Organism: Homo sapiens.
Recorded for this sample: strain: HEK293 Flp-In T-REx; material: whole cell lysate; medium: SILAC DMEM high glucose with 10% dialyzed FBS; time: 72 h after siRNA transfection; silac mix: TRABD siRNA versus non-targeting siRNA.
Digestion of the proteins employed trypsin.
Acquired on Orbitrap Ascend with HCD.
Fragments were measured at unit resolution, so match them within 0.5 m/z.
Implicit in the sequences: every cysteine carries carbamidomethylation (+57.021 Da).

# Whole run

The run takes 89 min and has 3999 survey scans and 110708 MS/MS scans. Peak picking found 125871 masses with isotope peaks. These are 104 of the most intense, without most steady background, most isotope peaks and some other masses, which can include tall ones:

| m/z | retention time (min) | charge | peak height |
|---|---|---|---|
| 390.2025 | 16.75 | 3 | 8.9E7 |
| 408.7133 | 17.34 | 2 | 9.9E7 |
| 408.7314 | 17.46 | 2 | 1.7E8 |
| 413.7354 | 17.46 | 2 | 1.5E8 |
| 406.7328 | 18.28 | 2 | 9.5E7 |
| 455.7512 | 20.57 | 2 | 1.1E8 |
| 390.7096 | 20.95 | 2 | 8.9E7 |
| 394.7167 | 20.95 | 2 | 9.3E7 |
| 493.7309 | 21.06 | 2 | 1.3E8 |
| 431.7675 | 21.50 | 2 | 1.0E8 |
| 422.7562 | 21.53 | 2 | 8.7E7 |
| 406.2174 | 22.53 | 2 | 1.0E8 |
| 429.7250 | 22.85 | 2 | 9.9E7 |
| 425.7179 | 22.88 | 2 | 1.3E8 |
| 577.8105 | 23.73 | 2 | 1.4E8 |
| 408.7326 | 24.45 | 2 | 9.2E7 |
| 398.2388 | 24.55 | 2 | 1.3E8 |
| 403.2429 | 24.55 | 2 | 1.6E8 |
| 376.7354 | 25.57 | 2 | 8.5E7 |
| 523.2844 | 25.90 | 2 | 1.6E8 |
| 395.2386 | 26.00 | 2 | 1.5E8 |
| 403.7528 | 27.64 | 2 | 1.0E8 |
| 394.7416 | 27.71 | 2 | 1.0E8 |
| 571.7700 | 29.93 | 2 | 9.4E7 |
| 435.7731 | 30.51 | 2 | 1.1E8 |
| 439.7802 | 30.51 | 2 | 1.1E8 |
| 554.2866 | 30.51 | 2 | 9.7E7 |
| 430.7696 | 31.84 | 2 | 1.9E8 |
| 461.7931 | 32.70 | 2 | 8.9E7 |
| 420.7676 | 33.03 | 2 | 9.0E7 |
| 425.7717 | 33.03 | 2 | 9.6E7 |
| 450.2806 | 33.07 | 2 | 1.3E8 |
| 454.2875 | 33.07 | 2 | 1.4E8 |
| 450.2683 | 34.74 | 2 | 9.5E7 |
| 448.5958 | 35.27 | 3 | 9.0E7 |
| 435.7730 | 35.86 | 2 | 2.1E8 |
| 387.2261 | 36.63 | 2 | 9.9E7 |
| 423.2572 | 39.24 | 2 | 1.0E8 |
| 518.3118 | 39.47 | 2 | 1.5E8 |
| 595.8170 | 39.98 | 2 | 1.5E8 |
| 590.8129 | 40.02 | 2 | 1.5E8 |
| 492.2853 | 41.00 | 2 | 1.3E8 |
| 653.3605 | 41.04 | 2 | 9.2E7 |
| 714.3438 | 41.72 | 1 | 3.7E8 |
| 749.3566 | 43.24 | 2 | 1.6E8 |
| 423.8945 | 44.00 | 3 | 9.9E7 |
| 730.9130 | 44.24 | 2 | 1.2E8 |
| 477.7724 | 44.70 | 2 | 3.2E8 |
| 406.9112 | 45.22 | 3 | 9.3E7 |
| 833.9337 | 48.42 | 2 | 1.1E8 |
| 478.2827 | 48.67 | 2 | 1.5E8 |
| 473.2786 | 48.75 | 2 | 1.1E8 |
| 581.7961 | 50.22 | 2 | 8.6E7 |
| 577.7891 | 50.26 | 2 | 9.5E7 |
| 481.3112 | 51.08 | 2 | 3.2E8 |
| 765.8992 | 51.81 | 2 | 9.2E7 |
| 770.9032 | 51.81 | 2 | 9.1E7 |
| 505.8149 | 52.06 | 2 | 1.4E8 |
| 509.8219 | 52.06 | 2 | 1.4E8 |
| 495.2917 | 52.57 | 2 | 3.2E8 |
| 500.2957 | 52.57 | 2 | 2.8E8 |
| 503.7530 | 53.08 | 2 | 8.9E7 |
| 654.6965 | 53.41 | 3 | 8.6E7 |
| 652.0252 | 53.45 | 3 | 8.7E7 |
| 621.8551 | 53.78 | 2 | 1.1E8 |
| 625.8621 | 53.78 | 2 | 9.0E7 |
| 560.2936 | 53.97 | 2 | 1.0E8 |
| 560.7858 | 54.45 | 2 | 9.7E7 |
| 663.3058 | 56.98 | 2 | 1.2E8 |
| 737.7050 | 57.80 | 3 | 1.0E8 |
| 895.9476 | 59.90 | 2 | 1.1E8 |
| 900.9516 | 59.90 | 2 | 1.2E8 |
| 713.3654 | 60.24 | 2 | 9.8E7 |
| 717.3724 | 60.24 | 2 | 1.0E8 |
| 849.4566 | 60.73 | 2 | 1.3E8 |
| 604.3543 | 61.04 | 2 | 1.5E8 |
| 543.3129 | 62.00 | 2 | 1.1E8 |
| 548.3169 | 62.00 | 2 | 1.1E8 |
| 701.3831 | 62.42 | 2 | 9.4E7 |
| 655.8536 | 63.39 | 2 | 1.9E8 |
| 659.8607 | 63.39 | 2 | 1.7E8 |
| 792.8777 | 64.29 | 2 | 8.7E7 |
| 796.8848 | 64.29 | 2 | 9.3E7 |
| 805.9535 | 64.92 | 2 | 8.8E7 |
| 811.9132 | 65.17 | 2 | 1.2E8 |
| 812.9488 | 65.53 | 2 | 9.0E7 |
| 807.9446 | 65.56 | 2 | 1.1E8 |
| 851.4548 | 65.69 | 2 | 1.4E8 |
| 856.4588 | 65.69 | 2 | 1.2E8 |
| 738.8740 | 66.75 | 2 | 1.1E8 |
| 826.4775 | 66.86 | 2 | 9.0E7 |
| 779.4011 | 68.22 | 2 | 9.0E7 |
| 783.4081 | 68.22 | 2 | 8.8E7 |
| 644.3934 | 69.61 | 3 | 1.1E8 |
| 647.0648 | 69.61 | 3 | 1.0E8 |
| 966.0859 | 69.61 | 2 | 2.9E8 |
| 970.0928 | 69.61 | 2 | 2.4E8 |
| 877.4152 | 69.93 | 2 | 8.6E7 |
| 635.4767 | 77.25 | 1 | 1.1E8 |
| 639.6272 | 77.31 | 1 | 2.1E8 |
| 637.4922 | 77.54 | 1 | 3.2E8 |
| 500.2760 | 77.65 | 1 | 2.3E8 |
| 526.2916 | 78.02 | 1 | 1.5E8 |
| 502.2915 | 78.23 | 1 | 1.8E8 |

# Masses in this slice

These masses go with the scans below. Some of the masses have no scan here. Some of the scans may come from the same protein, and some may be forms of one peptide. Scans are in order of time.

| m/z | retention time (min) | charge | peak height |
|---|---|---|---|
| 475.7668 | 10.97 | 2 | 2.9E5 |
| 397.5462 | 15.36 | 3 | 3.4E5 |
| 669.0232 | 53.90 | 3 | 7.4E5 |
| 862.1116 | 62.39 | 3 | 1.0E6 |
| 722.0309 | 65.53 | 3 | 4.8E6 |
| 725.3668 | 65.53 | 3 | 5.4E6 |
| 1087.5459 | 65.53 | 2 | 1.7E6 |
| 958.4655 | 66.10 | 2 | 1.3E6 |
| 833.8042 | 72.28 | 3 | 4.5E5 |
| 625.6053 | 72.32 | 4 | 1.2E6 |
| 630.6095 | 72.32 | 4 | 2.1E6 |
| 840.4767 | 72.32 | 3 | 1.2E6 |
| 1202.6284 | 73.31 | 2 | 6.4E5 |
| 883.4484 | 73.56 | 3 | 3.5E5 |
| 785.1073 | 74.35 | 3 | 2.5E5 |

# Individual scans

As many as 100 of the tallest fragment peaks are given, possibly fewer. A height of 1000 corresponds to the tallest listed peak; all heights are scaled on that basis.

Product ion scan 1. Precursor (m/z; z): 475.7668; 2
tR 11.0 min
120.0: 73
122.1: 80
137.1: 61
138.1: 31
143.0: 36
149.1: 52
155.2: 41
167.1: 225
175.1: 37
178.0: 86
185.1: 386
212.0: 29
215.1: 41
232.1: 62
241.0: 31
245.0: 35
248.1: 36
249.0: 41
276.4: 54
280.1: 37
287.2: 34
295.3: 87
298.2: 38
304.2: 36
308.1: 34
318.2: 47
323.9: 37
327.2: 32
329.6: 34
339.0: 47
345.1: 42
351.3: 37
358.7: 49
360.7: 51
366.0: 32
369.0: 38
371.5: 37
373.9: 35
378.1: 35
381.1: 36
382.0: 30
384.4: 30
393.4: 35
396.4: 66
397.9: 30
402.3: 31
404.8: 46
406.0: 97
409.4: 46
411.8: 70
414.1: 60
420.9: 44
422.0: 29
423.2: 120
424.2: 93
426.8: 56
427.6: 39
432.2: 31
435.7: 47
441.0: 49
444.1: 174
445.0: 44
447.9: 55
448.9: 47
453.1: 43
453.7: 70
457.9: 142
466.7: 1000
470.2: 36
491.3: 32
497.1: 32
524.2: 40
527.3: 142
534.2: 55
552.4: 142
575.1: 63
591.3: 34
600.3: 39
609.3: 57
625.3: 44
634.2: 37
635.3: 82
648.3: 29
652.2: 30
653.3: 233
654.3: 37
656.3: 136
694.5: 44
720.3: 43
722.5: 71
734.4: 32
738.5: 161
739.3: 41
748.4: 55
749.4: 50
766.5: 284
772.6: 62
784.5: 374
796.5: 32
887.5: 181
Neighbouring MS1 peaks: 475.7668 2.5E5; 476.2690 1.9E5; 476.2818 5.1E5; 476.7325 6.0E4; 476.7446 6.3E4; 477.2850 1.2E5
Peak identities: 185.1 = y1+ +R[Label:13C(6)15N(4)], 298.2 = y2+ +L, 527.3 = y4+ +QT, 656.3 = y5+ +E, 784.5 = y6+ +Q, 295.3 = b2+ +R[Label:13C(6)15N(4)]Q, 424.2 = b3+ +E, 552.4 = b4+ +Q, 653.3 = b5+ +T, 766.5 = b6+ +L, 167.1 = y1-H2O+, 635.3 = b5-H2O+, 466.7 = precursor-H2O++, 654.3 = b5+ isotope
Matches: {"R[Label:13C(6)15N(4)]QEQTLR[Label:13C(6)15N(4)]": 0.99}
Protein: Epiplakin (EPPK1, P58107)

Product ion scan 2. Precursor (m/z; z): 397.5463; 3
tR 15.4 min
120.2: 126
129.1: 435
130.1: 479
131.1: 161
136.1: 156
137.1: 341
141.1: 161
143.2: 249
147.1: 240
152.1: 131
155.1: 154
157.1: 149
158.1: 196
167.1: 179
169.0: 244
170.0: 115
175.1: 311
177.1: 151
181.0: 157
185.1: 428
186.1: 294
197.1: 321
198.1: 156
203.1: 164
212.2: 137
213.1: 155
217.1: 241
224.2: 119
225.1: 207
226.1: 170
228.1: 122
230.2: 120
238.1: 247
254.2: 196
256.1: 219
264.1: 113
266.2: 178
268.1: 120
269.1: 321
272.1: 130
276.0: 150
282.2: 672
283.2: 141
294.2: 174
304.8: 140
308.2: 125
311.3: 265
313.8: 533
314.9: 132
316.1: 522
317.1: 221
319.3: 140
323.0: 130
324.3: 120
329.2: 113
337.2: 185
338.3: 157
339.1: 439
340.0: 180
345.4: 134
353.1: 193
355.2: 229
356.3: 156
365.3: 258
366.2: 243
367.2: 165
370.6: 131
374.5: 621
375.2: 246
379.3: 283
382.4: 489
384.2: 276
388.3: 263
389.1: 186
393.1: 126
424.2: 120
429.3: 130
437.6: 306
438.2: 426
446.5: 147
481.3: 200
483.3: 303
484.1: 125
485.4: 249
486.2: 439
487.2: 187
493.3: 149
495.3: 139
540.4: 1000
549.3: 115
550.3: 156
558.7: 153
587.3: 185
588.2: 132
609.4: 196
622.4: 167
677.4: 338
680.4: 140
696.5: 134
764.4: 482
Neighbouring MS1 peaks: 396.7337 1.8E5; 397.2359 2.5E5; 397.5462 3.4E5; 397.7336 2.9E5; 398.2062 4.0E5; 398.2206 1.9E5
Peak identities: 185.1 = y1+ +R[Label:13C(6)15N(4)], 256.1 = y2+ +A, 384.2 = y3+ +Q, 483.3 = y4+ +V, 540.4 = y5+ +G, 677.4 = y6+ +H, 339.1 = y6++, 764.4 = y7+ +S, 167.1 = y1-H2O+, 169.0 = b2-NH3+, 282.2 = b3-NH3+, 158.1 = a2+
Matches: {"GQLQSHGVQAR[Label:13C(6)15N(4)]": 0.99}
Protein: RNA-binding protein 10 (RBM10, P98175)

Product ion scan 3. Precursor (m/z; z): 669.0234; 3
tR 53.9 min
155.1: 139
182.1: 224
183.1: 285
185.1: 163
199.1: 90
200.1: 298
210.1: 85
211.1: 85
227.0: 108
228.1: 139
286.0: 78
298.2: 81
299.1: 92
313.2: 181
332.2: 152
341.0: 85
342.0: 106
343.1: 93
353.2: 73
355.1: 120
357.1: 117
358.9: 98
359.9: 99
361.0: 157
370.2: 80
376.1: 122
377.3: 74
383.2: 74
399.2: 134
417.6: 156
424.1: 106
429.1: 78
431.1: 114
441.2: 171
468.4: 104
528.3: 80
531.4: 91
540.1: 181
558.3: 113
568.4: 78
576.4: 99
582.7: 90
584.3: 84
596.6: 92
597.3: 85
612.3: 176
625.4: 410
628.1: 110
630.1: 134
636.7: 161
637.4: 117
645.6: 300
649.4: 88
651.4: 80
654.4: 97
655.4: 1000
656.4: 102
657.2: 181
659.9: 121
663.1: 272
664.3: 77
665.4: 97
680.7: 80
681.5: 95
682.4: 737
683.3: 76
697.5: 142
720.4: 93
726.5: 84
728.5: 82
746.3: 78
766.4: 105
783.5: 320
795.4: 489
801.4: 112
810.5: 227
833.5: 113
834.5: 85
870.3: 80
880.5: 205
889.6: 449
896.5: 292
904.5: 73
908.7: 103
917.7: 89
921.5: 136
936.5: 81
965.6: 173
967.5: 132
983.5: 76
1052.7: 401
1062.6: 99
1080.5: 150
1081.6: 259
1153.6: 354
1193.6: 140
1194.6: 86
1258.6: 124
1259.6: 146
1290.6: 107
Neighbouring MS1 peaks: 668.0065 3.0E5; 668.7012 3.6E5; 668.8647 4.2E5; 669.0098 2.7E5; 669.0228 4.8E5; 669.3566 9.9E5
Peak identities: 185.1 = y1+ +R[Label:13C(6)15N(4)], 298.2 = y2+ +L, 399.2 = y3+ +T, 528.3 = y4+ +E, 625.4 = y5+ +P, 313.2 = y5++, 682.4 = y6+ +G, 795.4 = y7+ +L, 908.7 = y8+ +I, 965.6 = y9+ +G, 1052.7 = y10+ +S, 1153.6 = y11+ +T, 1290.6 = y12+ +H, 810.5 = y15++ +SEL, 889.6 = y17++ +SA, 665.4 = y6-NH3+, 568.4 = y11-H2O++, 584.3 = b6-H2O+, 683.3 = y6+ isotope
Matches: {"QVSASELHTSGILGPETLR[Label:13C(6)15N(4)]": 0.99}
Protein: Epiplakin (EPPK1, P58107)

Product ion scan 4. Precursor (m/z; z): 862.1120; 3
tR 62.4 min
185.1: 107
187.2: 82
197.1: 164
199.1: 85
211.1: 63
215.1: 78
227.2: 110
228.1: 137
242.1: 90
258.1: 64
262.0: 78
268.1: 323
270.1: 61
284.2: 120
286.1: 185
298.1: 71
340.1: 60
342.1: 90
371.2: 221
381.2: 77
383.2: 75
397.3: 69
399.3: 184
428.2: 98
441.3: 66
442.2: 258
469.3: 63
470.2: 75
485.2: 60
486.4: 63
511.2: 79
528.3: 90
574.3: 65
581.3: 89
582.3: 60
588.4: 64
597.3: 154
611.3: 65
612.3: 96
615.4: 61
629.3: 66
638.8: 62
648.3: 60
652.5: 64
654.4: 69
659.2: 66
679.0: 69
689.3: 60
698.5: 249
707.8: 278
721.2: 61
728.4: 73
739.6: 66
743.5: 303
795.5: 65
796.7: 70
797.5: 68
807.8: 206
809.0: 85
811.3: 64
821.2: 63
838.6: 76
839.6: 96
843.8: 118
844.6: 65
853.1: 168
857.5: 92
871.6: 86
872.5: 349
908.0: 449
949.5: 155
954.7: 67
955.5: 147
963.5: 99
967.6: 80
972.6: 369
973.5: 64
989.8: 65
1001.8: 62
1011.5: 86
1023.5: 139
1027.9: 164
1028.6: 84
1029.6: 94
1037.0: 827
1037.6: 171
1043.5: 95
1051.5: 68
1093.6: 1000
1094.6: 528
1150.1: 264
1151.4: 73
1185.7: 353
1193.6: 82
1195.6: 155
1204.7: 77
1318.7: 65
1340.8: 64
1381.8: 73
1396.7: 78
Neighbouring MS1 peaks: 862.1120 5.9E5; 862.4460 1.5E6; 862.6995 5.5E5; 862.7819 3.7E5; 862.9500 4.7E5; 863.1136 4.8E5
Peak identities: 185.1 = y1+ +R[Label:13C(6)15N(4)], 371.2 = y2+ +W, 442.2 = y3+ +A, 1023.5 = y8+, 659.2 = y11++ +GAR[Label:13C(6)15N(4)], 707.8 = y12++ +P, 743.5 = y13++ +A, 807.8 = y14++ +E, 872.5 = y15++ +E, 908.0 = y16++ +A, 972.6 = y17++ +E, 1037.0 = y18++ +E, 1093.6 = y19++ +I, 1150.1 = y20++ +I, 1185.7 = y21++ +A, 215.1 = b2+ +LT, 286.1 = b3+ +A, 399.3 = b4+ +I, 698.5 = b14++, 963.5 = y17-H2O++, 197.1 = b2-H2O+, 268.1 = b3-H2O+, 381.2 = b4-H2O+, 187.2 = a2+, 258.1 = a3+
Matches: {"LTAIIEEAEEAPGAR[Label:13C(6)15N(4)]PQLQDAWR[Label:13C(6)15N(4)]": 0.99}
Protein: Epiplakin (EPPK1, P58107)

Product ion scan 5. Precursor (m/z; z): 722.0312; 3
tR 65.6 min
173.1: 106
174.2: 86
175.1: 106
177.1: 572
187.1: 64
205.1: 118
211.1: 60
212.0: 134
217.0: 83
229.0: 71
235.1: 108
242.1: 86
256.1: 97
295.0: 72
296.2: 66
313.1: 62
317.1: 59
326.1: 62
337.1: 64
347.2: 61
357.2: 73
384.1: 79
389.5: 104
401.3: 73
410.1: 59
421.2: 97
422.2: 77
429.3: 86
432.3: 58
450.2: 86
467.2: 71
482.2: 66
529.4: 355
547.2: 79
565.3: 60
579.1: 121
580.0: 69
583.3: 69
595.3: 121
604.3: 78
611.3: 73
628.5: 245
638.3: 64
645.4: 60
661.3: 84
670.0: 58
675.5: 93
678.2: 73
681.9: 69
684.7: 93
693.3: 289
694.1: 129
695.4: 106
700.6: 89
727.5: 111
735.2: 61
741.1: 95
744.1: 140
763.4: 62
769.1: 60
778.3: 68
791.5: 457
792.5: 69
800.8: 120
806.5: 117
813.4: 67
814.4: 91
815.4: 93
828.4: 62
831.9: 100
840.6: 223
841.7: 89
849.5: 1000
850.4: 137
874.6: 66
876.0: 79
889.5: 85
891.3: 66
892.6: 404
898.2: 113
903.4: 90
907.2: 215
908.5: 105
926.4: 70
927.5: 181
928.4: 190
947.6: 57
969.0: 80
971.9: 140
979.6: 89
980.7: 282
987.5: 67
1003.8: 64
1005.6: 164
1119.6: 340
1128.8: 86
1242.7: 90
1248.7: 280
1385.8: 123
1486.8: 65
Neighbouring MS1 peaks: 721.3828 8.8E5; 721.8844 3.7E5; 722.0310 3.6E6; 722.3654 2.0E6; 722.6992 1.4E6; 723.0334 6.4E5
Peak identities: 175.1 = y1+ +R, 401.3 = y3+ +LL, 529.4 = y4+ +Q, 628.5 = y5+ +V, 791.5 = y6+ +Y, 892.6 = y7+ +T, 1005.6 = y8+ +L, 1119.6 = y9+ +N, 1248.7 = y10+ +E, 1385.8 = y11+ +H, 693.3 = y11++, 1486.8 = y12+ +T, 744.1 = y12++, 849.5 = y14++ +PN, 907.2 = y15++ +D, 980.7 = y16++ +F, 205.1 = b2+ +GF, 467.2 = b4+ +FD, 874.6 = y7-H2O+, 840.6 = y14-H2O++, 898.2 = y15-H2O++, 187.1 = b2-H2O+, 661.3 = b6-NH3+, 177.1 = a2+, 792.5 = y6+ isotope
Matches: {"GFFDPNTHENLTYVQLLR": 0.99}
Protein: Epiplakin (EPPK1, P58107)

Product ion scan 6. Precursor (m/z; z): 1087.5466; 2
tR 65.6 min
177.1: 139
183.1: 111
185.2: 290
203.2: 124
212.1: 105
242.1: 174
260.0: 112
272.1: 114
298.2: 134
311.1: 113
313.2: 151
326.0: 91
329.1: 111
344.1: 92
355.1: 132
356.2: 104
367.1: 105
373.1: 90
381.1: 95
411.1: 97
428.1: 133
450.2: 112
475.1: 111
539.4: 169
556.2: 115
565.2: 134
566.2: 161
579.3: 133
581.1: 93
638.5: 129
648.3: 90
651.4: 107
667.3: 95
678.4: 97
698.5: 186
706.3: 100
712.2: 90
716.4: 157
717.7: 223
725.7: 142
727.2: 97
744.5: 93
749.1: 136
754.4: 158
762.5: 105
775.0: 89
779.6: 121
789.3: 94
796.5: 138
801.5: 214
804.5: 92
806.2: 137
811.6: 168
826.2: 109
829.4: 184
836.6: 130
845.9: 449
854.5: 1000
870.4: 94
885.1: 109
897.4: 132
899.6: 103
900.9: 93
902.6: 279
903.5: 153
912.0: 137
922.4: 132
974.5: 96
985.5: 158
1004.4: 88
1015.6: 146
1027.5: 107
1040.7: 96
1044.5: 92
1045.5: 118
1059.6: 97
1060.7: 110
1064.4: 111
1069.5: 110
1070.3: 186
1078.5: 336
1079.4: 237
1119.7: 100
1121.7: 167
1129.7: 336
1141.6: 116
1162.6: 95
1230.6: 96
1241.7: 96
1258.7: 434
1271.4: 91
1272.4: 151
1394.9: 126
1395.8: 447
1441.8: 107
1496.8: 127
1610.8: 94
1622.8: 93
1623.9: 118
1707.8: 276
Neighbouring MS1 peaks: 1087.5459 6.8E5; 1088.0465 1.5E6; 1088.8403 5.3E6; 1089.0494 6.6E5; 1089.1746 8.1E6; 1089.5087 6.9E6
Relative to scan 5, this peptide measures about 10.01 Da heavier. Shifted by that mass: scan 5's y1+ to 185.2, y4+ to 539.4, y5+ to 638.5, y6+ to 801.5, y7+ to 902.6.
Peak identities: 185.2 = y1+ +R[Label:13C(6)15N(4)], 298.2 = y2+ +L, 539.4 = y4+ +QL, 638.5 = y5+ +V, 801.5 = y6+ +Y, 902.6 = y7+ +T, 1015.6 = y8+ +L, 1129.7 = y9+ +N, 1258.7 = y10+ +E, 1395.8 = y11+ +H, 698.5 = y11++, 1496.8 = y12+ +T, 749.1 = y12++, 1610.8 = y13+ +N, 806.2 = y13++, 1707.8 = y14+ +P, 854.5 = y14++, 912.0 = y15++ +D, 985.5 = y16++ +F, 1045.5 = b9+, 1241.7 = y10-NH3+, 1027.5 = b9-H2O+, 1141.6 = b10-H2O+, 177.1 = a2+, 1078.5 = precursor-H2O++, 903.5 = y7+ isotope
Matches: {"GFFDPNTHENLTYVQLLR[Label:13C(6)15N(4)]": 0.99}
Protein: Epiplakin (EPPK1, P58107)

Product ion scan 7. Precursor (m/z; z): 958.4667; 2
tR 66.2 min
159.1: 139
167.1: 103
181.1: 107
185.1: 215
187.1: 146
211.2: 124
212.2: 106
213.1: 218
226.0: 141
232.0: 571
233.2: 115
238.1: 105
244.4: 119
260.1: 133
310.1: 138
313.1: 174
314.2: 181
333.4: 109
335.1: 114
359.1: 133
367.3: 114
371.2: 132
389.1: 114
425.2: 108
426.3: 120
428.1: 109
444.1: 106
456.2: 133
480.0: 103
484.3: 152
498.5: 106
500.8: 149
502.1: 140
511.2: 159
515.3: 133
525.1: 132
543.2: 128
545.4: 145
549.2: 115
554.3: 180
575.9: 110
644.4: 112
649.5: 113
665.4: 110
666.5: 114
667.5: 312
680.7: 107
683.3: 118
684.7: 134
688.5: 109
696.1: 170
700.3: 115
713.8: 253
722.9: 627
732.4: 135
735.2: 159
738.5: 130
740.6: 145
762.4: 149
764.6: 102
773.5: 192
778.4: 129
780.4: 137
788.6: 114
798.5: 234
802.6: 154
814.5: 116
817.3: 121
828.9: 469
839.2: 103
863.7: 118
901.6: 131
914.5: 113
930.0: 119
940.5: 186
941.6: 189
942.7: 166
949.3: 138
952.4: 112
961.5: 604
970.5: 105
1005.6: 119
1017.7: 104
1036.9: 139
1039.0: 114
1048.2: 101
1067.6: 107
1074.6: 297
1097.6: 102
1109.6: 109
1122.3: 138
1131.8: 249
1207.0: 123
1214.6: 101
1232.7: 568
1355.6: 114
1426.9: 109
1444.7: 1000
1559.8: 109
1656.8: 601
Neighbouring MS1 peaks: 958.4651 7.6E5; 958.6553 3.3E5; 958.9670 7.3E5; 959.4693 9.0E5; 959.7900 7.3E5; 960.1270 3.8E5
Peak identities: 185.1 = y1+ +R[Label:13C(6)15N(4)], 313.1 = y3+ +AG, 426.3 = y4+ +L, 554.3 = y5+ +Q, 667.5 = y6+ +L, 798.5 = y7+ +M, 961.5 = y8+ +Y, 1074.6 = y9+ +L, 1131.8 = y10+ +G, 1232.7 = y11+ +T, 1444.7 = y13+ +PD, 722.9 = y13++, 1559.8 = y14+ +D, 1656.8 = y15+ +P, 828.9 = y15++, 260.1 = b2+ +CV, 167.1 = y1-H2O+, 649.5 = y6-H2O+, 1214.6 = y11-H2O+, 232.0 = a2+, 444.1 = a4+, 780.4 = y7-H2O+ or y14++
Matches: {"CVPDPDTGLYMLQLAGR[Label:13C(6)15N(4)]": 0.99}
Protein: Epiplakin (EPPK1, P58107)

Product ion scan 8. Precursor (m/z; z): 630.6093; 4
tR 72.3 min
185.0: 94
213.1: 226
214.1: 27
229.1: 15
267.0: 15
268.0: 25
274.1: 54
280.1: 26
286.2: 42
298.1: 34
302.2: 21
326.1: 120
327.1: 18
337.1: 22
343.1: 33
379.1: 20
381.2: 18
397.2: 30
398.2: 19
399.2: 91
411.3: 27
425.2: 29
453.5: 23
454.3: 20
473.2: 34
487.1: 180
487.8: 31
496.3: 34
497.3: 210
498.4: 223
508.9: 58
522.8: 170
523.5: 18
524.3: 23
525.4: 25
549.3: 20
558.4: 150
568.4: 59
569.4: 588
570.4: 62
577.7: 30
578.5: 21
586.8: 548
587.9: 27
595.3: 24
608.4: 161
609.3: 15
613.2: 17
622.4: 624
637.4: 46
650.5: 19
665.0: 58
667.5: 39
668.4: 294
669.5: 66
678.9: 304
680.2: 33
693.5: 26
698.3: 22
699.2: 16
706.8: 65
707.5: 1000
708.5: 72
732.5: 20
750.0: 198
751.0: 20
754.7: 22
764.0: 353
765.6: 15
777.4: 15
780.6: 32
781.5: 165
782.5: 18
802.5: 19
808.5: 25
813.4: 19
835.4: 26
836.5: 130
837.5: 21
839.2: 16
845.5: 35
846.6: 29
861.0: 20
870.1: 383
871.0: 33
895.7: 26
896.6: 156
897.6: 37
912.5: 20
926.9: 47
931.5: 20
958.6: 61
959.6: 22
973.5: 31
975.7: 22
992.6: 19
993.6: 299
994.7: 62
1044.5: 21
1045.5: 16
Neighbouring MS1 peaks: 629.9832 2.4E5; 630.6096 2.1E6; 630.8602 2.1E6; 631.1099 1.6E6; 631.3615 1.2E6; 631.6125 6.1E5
Peak identities: 185.0 = y1+ +R[Label:13C(6)15N(4)], 286.2 = y2+ +T, 399.2 = y3+ +L, 498.4 = y4+ +V, 569.4 = y5+ +A, 668.4 = y6+ +V, 781.5 = y7+ +L, 896.6 = y8+ +D, 993.6 = y9+ +P, 497.3 = y9++, 411.3 = b3+ +R[Label:13C(6)15N(4)]DE, 524.3 = b4+ +L, 637.4 = b5+ +L, 836.5 = b7+ +AQ, 973.5 = b8+ +H, 487.1 = b8++, 1044.5 = b9+ +A, 522.8 = b9++, 558.4 = b10++ +A, 586.8 = b11++ +G, 622.4 = b12++ +A, 678.9 = b13++ +L, 707.5 = b14++ +G, 764.0 = b15++ +L, 870.1 = b17++ +PD, 570.4 = y5+ isotope, 669.5 = y6+ isotope, 782.5 = y7+ isotope, 837.5 = b7+ isotope, 897.6 = y8+ isotope, 994.7 = y9+ isotope, 1045.5 = b9+ isotope
Matches: {"R[Label:13C(6)15N(4)]DELLAQHAAGALGLPDLVAVLTR[Label:13C(6)15N(4)]": 0.99}
Protein: Epiplakin (EPPK1, P58107)

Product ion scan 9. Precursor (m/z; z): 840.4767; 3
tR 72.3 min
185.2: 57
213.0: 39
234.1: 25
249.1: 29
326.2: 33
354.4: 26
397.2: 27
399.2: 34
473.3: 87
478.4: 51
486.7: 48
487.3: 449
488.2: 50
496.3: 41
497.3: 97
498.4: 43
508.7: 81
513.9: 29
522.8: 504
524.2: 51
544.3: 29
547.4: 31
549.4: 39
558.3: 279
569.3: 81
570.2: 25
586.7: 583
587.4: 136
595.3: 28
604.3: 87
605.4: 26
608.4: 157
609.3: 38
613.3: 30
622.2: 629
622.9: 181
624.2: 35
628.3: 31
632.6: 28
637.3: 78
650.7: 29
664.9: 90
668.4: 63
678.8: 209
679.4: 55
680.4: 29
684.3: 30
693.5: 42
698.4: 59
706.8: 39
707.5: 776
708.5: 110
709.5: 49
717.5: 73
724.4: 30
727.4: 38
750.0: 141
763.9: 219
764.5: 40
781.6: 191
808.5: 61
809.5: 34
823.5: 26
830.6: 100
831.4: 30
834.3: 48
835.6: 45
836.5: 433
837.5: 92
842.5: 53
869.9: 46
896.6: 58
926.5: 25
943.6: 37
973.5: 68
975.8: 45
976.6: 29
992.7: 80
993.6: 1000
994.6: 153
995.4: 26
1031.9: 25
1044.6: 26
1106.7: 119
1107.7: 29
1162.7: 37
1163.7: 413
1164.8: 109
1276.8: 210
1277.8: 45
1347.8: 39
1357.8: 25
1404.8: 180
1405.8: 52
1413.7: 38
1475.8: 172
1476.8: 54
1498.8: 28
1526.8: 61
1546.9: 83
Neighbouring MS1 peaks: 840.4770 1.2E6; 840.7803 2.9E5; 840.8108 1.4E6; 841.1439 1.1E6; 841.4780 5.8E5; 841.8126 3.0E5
Same neutral mass as scan 8, in a different charge state and at about the same time. Shared peaks include that scan's b15++, y1+, y5+, y6+, y7+, y8+, y9+ and y9++.
Peak identities: 185.2 = y1+ +R[Label:13C(6)15N(4)], 569.3 = y5+, 668.4 = y6+ +V, 781.6 = y7+ +L, 896.6 = y8+ +D, 993.6 = y9+ +P, 497.3 = y9++, 1106.7 = y10+ +L, 1163.7 = y11+ +G, 1276.8 = y12+ +L, 1347.8 = y13+ +A, 1404.8 = y14+ +G, 1475.8 = y15+ +A, 1546.9 = y16+ +A, 842.5 = y17++ +H, 637.3 = b5+, 836.5 = b7+ +AQ, 973.5 = b8+ +H, 487.3 = b8++, 1044.6 = b9+ +A, 522.8 = b9++, 558.3 = b10++ +A, 586.7 = b11++ +G, 622.2 = b12++ +A, 678.8 = b13++ +L, 707.5 = b14++ +G, 1526.8 = b15+ +L, 763.9 = b15++, 926.5 = b18++ +PDL, 496.3 = a4+, 808.5 = a7+, 570.2 = y5+ isotope, 837.5 = b7+ isotope, 994.6 = y9+ isotope, 1107.7 = y10+ isotope, 1164.8 = y11+ isotope, 1277.8 = y12+ isotope, 1405.8 = y14+ isotope, 1476.8 = y15+ isotope
Matches: {"R[Label:13C(6)15N(4)]DELLAQHAAGALGLPDLVAVLTR[Label:13C(6)15N(4)]": 0.99}
Protein: Epiplakin (EPPK1, P58107)

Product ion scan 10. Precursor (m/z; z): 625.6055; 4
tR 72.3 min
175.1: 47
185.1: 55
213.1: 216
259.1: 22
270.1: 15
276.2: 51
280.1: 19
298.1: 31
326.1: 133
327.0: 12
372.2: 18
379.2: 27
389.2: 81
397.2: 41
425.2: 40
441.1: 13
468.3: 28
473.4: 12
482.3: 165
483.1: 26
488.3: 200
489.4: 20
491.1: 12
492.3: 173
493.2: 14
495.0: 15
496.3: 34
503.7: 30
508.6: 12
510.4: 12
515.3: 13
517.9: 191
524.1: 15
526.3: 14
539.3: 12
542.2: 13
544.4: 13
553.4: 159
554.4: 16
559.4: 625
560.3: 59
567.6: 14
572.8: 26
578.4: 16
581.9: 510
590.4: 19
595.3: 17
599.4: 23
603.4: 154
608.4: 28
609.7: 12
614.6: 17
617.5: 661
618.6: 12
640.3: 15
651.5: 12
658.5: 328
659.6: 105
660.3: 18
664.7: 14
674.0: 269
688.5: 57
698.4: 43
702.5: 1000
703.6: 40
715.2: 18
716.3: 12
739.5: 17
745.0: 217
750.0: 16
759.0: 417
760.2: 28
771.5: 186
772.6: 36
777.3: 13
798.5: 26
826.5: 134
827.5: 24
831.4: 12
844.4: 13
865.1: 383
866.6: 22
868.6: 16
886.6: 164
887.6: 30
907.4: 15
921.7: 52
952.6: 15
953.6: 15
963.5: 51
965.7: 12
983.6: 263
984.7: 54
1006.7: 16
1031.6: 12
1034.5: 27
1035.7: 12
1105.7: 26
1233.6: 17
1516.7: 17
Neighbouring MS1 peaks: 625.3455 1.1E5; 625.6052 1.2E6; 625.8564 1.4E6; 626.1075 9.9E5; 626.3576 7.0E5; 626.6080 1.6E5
Peak identities: 175.1 = y1+ +R, 276.2 = y2+ +T, 389.2 = y3+ +L, 488.3 = y4+ +V, 559.4 = y5+ +A, 658.5 = y6+ +V, 771.5 = y7+ +L, 886.6 = y8+ +D, 983.6 = y9+ +P, 492.3 = y9++, 698.4 = b6+, 826.5 = b7+ +Q, 963.5 = b8+ +H, 482.3 = b8++, 1034.5 = b9+ +A, 517.9 = b9++, 553.4 = b10++ +A, 581.9 = b11++ +G, 617.5 = b12++ +A, 674.0 = b13++ +L, 702.5 = b14++ +G, 759.0 = b15++ +L, 865.1 = b17++ +PD, 921.7 = b18++ +L, 259.1 = y2-NH3+, 496.3 = b4-H2O+, 608.4 = b12-H2O++, 599.4 = a5+, 489.4 = y4+ isotope, 560.3 = y5+ isotope, 659.6 = y6+ isotope, 772.6 = y7+ isotope, 827.5 = b7+ isotope, 887.6 = y8+ isotope, 1035.7 = b9+ isotope
Matches: {"RDELLAQHAAGALGLPDLVAVLTR": 0.99}
Protein: Epiplakin (EPPK1, P58107)

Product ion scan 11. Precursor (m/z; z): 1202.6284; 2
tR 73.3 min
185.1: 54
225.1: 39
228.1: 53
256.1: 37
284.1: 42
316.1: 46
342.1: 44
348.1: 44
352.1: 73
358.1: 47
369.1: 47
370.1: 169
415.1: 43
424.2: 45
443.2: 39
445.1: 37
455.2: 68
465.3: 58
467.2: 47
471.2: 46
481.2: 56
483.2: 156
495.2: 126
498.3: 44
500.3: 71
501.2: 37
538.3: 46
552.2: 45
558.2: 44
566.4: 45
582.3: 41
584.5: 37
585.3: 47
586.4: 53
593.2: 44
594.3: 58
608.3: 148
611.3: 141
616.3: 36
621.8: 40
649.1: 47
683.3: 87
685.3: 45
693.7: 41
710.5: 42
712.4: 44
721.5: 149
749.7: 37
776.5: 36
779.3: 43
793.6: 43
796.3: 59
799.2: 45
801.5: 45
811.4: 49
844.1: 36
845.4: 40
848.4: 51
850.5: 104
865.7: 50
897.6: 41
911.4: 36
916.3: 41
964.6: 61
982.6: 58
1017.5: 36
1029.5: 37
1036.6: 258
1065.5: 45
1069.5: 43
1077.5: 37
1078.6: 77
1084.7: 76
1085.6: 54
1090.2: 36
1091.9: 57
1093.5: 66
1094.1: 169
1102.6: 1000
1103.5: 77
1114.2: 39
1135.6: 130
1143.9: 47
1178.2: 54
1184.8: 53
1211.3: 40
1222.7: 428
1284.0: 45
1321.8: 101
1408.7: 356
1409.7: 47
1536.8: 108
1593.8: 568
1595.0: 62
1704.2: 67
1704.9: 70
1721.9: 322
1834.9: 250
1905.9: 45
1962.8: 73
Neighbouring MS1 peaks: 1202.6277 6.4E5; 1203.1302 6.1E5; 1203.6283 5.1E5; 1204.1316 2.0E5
Peak identities: 185.1 = y1+ +R[Label:13C(6)15N(4)], 348.1 = y2+ +Y, 495.2 = y3+ +F, 608.3 = y4+ +L, 721.5 = y5+ +L, 850.5 = y6+ +E, 1036.6 = y7+ +W, 1135.6 = y8+ +V, 1222.7 = y9+ +S, 1321.8 = y10+ +V, 1408.7 = y11+ +S, 1536.8 = y12+ +Q, 1593.8 = y13+ +G, 1721.9 = y14+ +Q, 1834.9 = y15+ +L, 1905.9 = y16+ +A, 1102.6 = y20++, 683.3 = b8+, 811.4 = b9+ +Q, 1704.9 = y14-NH3+, 424.2 = b5-H2O+, 481.2 = b6-H2O+, 552.2 = b7-H2O+, 1065.5 = b12-H2O+, 471.2 = a6+, 1409.7 = y11+ isotope, 1595.0 = y13+ isotope
Matches: {"VTPGSGALQGQSVSVWELLFYR[Label:13C(6)15N(4)]": 0.99}
Protein: Epiplakin (EPPK1, P58107)

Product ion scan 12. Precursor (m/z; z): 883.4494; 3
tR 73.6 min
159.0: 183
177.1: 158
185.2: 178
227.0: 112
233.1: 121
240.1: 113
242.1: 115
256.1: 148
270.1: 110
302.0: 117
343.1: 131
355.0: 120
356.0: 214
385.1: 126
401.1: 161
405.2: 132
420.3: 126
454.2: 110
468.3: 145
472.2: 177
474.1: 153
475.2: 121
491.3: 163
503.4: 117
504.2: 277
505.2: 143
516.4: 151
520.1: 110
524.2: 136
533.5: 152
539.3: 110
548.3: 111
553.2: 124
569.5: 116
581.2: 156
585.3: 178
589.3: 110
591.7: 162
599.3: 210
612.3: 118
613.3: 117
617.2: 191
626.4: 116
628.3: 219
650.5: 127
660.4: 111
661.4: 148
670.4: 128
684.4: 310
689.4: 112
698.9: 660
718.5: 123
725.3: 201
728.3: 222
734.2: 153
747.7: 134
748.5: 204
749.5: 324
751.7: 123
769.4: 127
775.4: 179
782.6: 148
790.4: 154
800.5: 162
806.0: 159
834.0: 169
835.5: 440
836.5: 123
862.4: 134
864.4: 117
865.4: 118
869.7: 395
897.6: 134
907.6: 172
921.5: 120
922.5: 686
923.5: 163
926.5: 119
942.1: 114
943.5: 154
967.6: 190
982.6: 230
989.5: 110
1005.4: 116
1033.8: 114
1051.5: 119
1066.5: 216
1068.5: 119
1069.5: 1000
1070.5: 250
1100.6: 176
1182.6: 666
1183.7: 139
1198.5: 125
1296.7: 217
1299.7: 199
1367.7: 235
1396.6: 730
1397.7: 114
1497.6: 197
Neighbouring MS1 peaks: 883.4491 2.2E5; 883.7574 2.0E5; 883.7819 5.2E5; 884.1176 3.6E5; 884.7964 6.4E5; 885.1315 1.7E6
Peak identities: 185.2 = y1+ +R[Label:13C(6)15N(4)], 256.1 = y2+ +A, 385.1 = y3+ +E, 472.2 = y4+ +S, 585.3 = y5+ +L, 748.5 = y6+ +Y, 835.5 = y7+ +S, 922.5 = y8+ +S, 1069.5 = y9+ +F, 1182.6 = y10+ +L, 1396.6 = y12+ +DV, 698.9 = y12++, 967.6 = b9+, 1367.7 = b12+ +VWD, 734.2 = b13++ +V, 790.4 = b14++ +L, 907.6 = b16++ +FS, 1051.5 = y9-H2O+, 684.4 = b6+ or b12++, 1066.5 = b10+ or y18++, 159.0 = imm. W, 836.5 = y7+ isotope, 923.5 = y8+ isotope, 1070.5 = y9+ isotope, 1183.7 = y10+ isotope, 1397.7 = y12+ isotope
Matches: {"GQFQGR[Label:13C(6)15N(4)]PVSVWDVLFSSYLSEAR[Label:13C(6)15N(4)]": 0.99}
Protein: Epiplakin (EPPK1, P58107)

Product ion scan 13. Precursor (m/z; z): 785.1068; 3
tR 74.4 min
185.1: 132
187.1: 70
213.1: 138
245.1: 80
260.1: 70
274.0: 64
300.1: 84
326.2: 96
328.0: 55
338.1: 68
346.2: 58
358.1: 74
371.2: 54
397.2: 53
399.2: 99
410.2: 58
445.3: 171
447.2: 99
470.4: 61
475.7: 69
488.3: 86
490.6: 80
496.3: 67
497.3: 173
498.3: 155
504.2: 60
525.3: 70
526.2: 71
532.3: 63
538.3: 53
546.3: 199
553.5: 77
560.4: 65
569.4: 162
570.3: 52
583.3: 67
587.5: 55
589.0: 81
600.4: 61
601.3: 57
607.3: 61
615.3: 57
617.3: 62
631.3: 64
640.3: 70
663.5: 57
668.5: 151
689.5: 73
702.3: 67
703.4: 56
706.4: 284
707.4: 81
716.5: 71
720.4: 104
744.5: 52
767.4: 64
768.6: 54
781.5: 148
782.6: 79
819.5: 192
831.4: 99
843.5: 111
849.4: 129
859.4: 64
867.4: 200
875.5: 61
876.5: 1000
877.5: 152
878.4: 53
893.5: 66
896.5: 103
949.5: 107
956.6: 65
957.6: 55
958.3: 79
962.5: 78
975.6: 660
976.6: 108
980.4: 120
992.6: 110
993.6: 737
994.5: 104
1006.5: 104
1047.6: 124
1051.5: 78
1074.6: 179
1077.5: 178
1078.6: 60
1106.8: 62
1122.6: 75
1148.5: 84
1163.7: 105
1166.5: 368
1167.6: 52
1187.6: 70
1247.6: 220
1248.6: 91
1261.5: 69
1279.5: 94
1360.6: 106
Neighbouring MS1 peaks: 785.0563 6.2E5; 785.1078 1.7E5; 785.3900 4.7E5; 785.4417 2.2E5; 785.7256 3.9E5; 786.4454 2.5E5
Against scan 8, this peptide measures about 166.11 Da lighter. Shared peaks include scan 8's y3+, y4+, y5+, y6+, y7+, y8+, y9+ and y9++. Moved by the same mass: that scan's b3+ to 245.1 (b2+ here), b4+ to 358.1 (b3+ here).
Peak identities: 185.1 = y1+ +R[Label:13C(6)15N(4)], 399.2 = y3+ +LT, 498.3 = y4+ +V, 569.4 = y5+ +A, 668.5 = y6+ +V, 781.5 = y7+ +L, 896.5 = y8+ +D, 993.6 = y9+ +P, 497.3 = y9++, 1106.8 = y10+ +L, 1163.7 = y11+ +G, 245.1 = b2+ +DE, 358.1 = b3+ +L, 949.5 = b9+, 1006.5 = b10+ +G, 1077.5 = b11+ +A, 1247.6 = b13+ +LG, 1360.6 = b14+ +L, 843.5 = b17++ +PDL, 975.6 = y9-H2O+, 720.4 = b15-H2O++, 570.3 = y5+ isotope, 782.6 = y7+ isotope, 994.5 = y9+ isotope, 1078.6 = b11+ isotope, 1248.6 = b13+ isotope
Matches: {"DELLAQHAAGALGLPDLVAVLTR[Label:13C(6)15N(4)]": 0.99}
Protein: Epiplakin (EPPK1, P58107)

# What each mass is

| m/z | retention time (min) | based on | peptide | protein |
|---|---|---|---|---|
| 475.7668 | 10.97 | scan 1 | R[Label:13C(6)15N(4)]QEQTLR[Label:13C(6)15N(4)] | EPPK1 |
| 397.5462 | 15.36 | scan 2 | GQLQSHGVQAR[Label:13C(6)15N(4)] | RBM10 |
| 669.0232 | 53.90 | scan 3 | QVSASELHTSGILGPETLR[Label:13C(6)15N(4)] | EPPK1 |
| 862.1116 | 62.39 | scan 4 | LTAIIEEAEEAPGAR[Label:13C(6)15N(4)]PQLQDAWR[Label:13C(6)15N(4)] | EPPK1 |
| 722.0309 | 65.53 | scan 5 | GFFDPNTHENLTYVQLLR | EPPK1 |
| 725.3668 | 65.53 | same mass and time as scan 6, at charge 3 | GFFDPNTHENLTYVQLLR[Label:13C(6)15N(4)] | EPPK1 |
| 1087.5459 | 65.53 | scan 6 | GFFDPNTHENLTYVQLLR[Label:13C(6)15N(4)] | EPPK1 |
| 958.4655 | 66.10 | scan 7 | CVPDPDTGLYMLQLAGR[Label:13C(6)15N(4)] | EPPK1 |
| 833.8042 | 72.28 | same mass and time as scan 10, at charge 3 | RDELLAQHAAGALGLPDLVAVLTR | EPPK1 |
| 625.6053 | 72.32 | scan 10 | RDELLAQHAAGALGLPDLVAVLTR | EPPK1 |
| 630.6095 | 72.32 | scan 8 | R[Label:13C(6)15N(4)]DELLAQHAAGALGLPDLVAVLTR[Label:13C(6)15N(4)] | EPPK1 |
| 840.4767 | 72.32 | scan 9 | R[Label:13C(6)15N(4)]DELLAQHAAGALGLPDLVAVLTR[Label:13C(6)15N(4)] | EPPK1 |
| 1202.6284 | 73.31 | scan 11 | VTPGSGALQGQSVSVWELLFYR[Label:13C(6)15N(4)] | EPPK1 |
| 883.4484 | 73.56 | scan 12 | GQFQGR[Label:13C(6)15N(4)]PVSVWDVLFSSYLSEAR[Label:13C(6)15N(4)] | EPPK1 |
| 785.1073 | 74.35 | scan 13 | DELLAQHAAGALGLPDLVAVLTR[Label:13C(6)15N(4)] | EPPK1 |

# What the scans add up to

- Scans 1, 3, 4, 5, 6, 7, 8, 9, 10, 11, 12 and 13: 9 peptides of Epiplakin (EPPK1, P58107). These scans cover residues 2385-2402, 2404-2420, 2440-2461, 2571-2593, 2635-2641, 2650-2696 and 2716-2734 of its 5088 residues.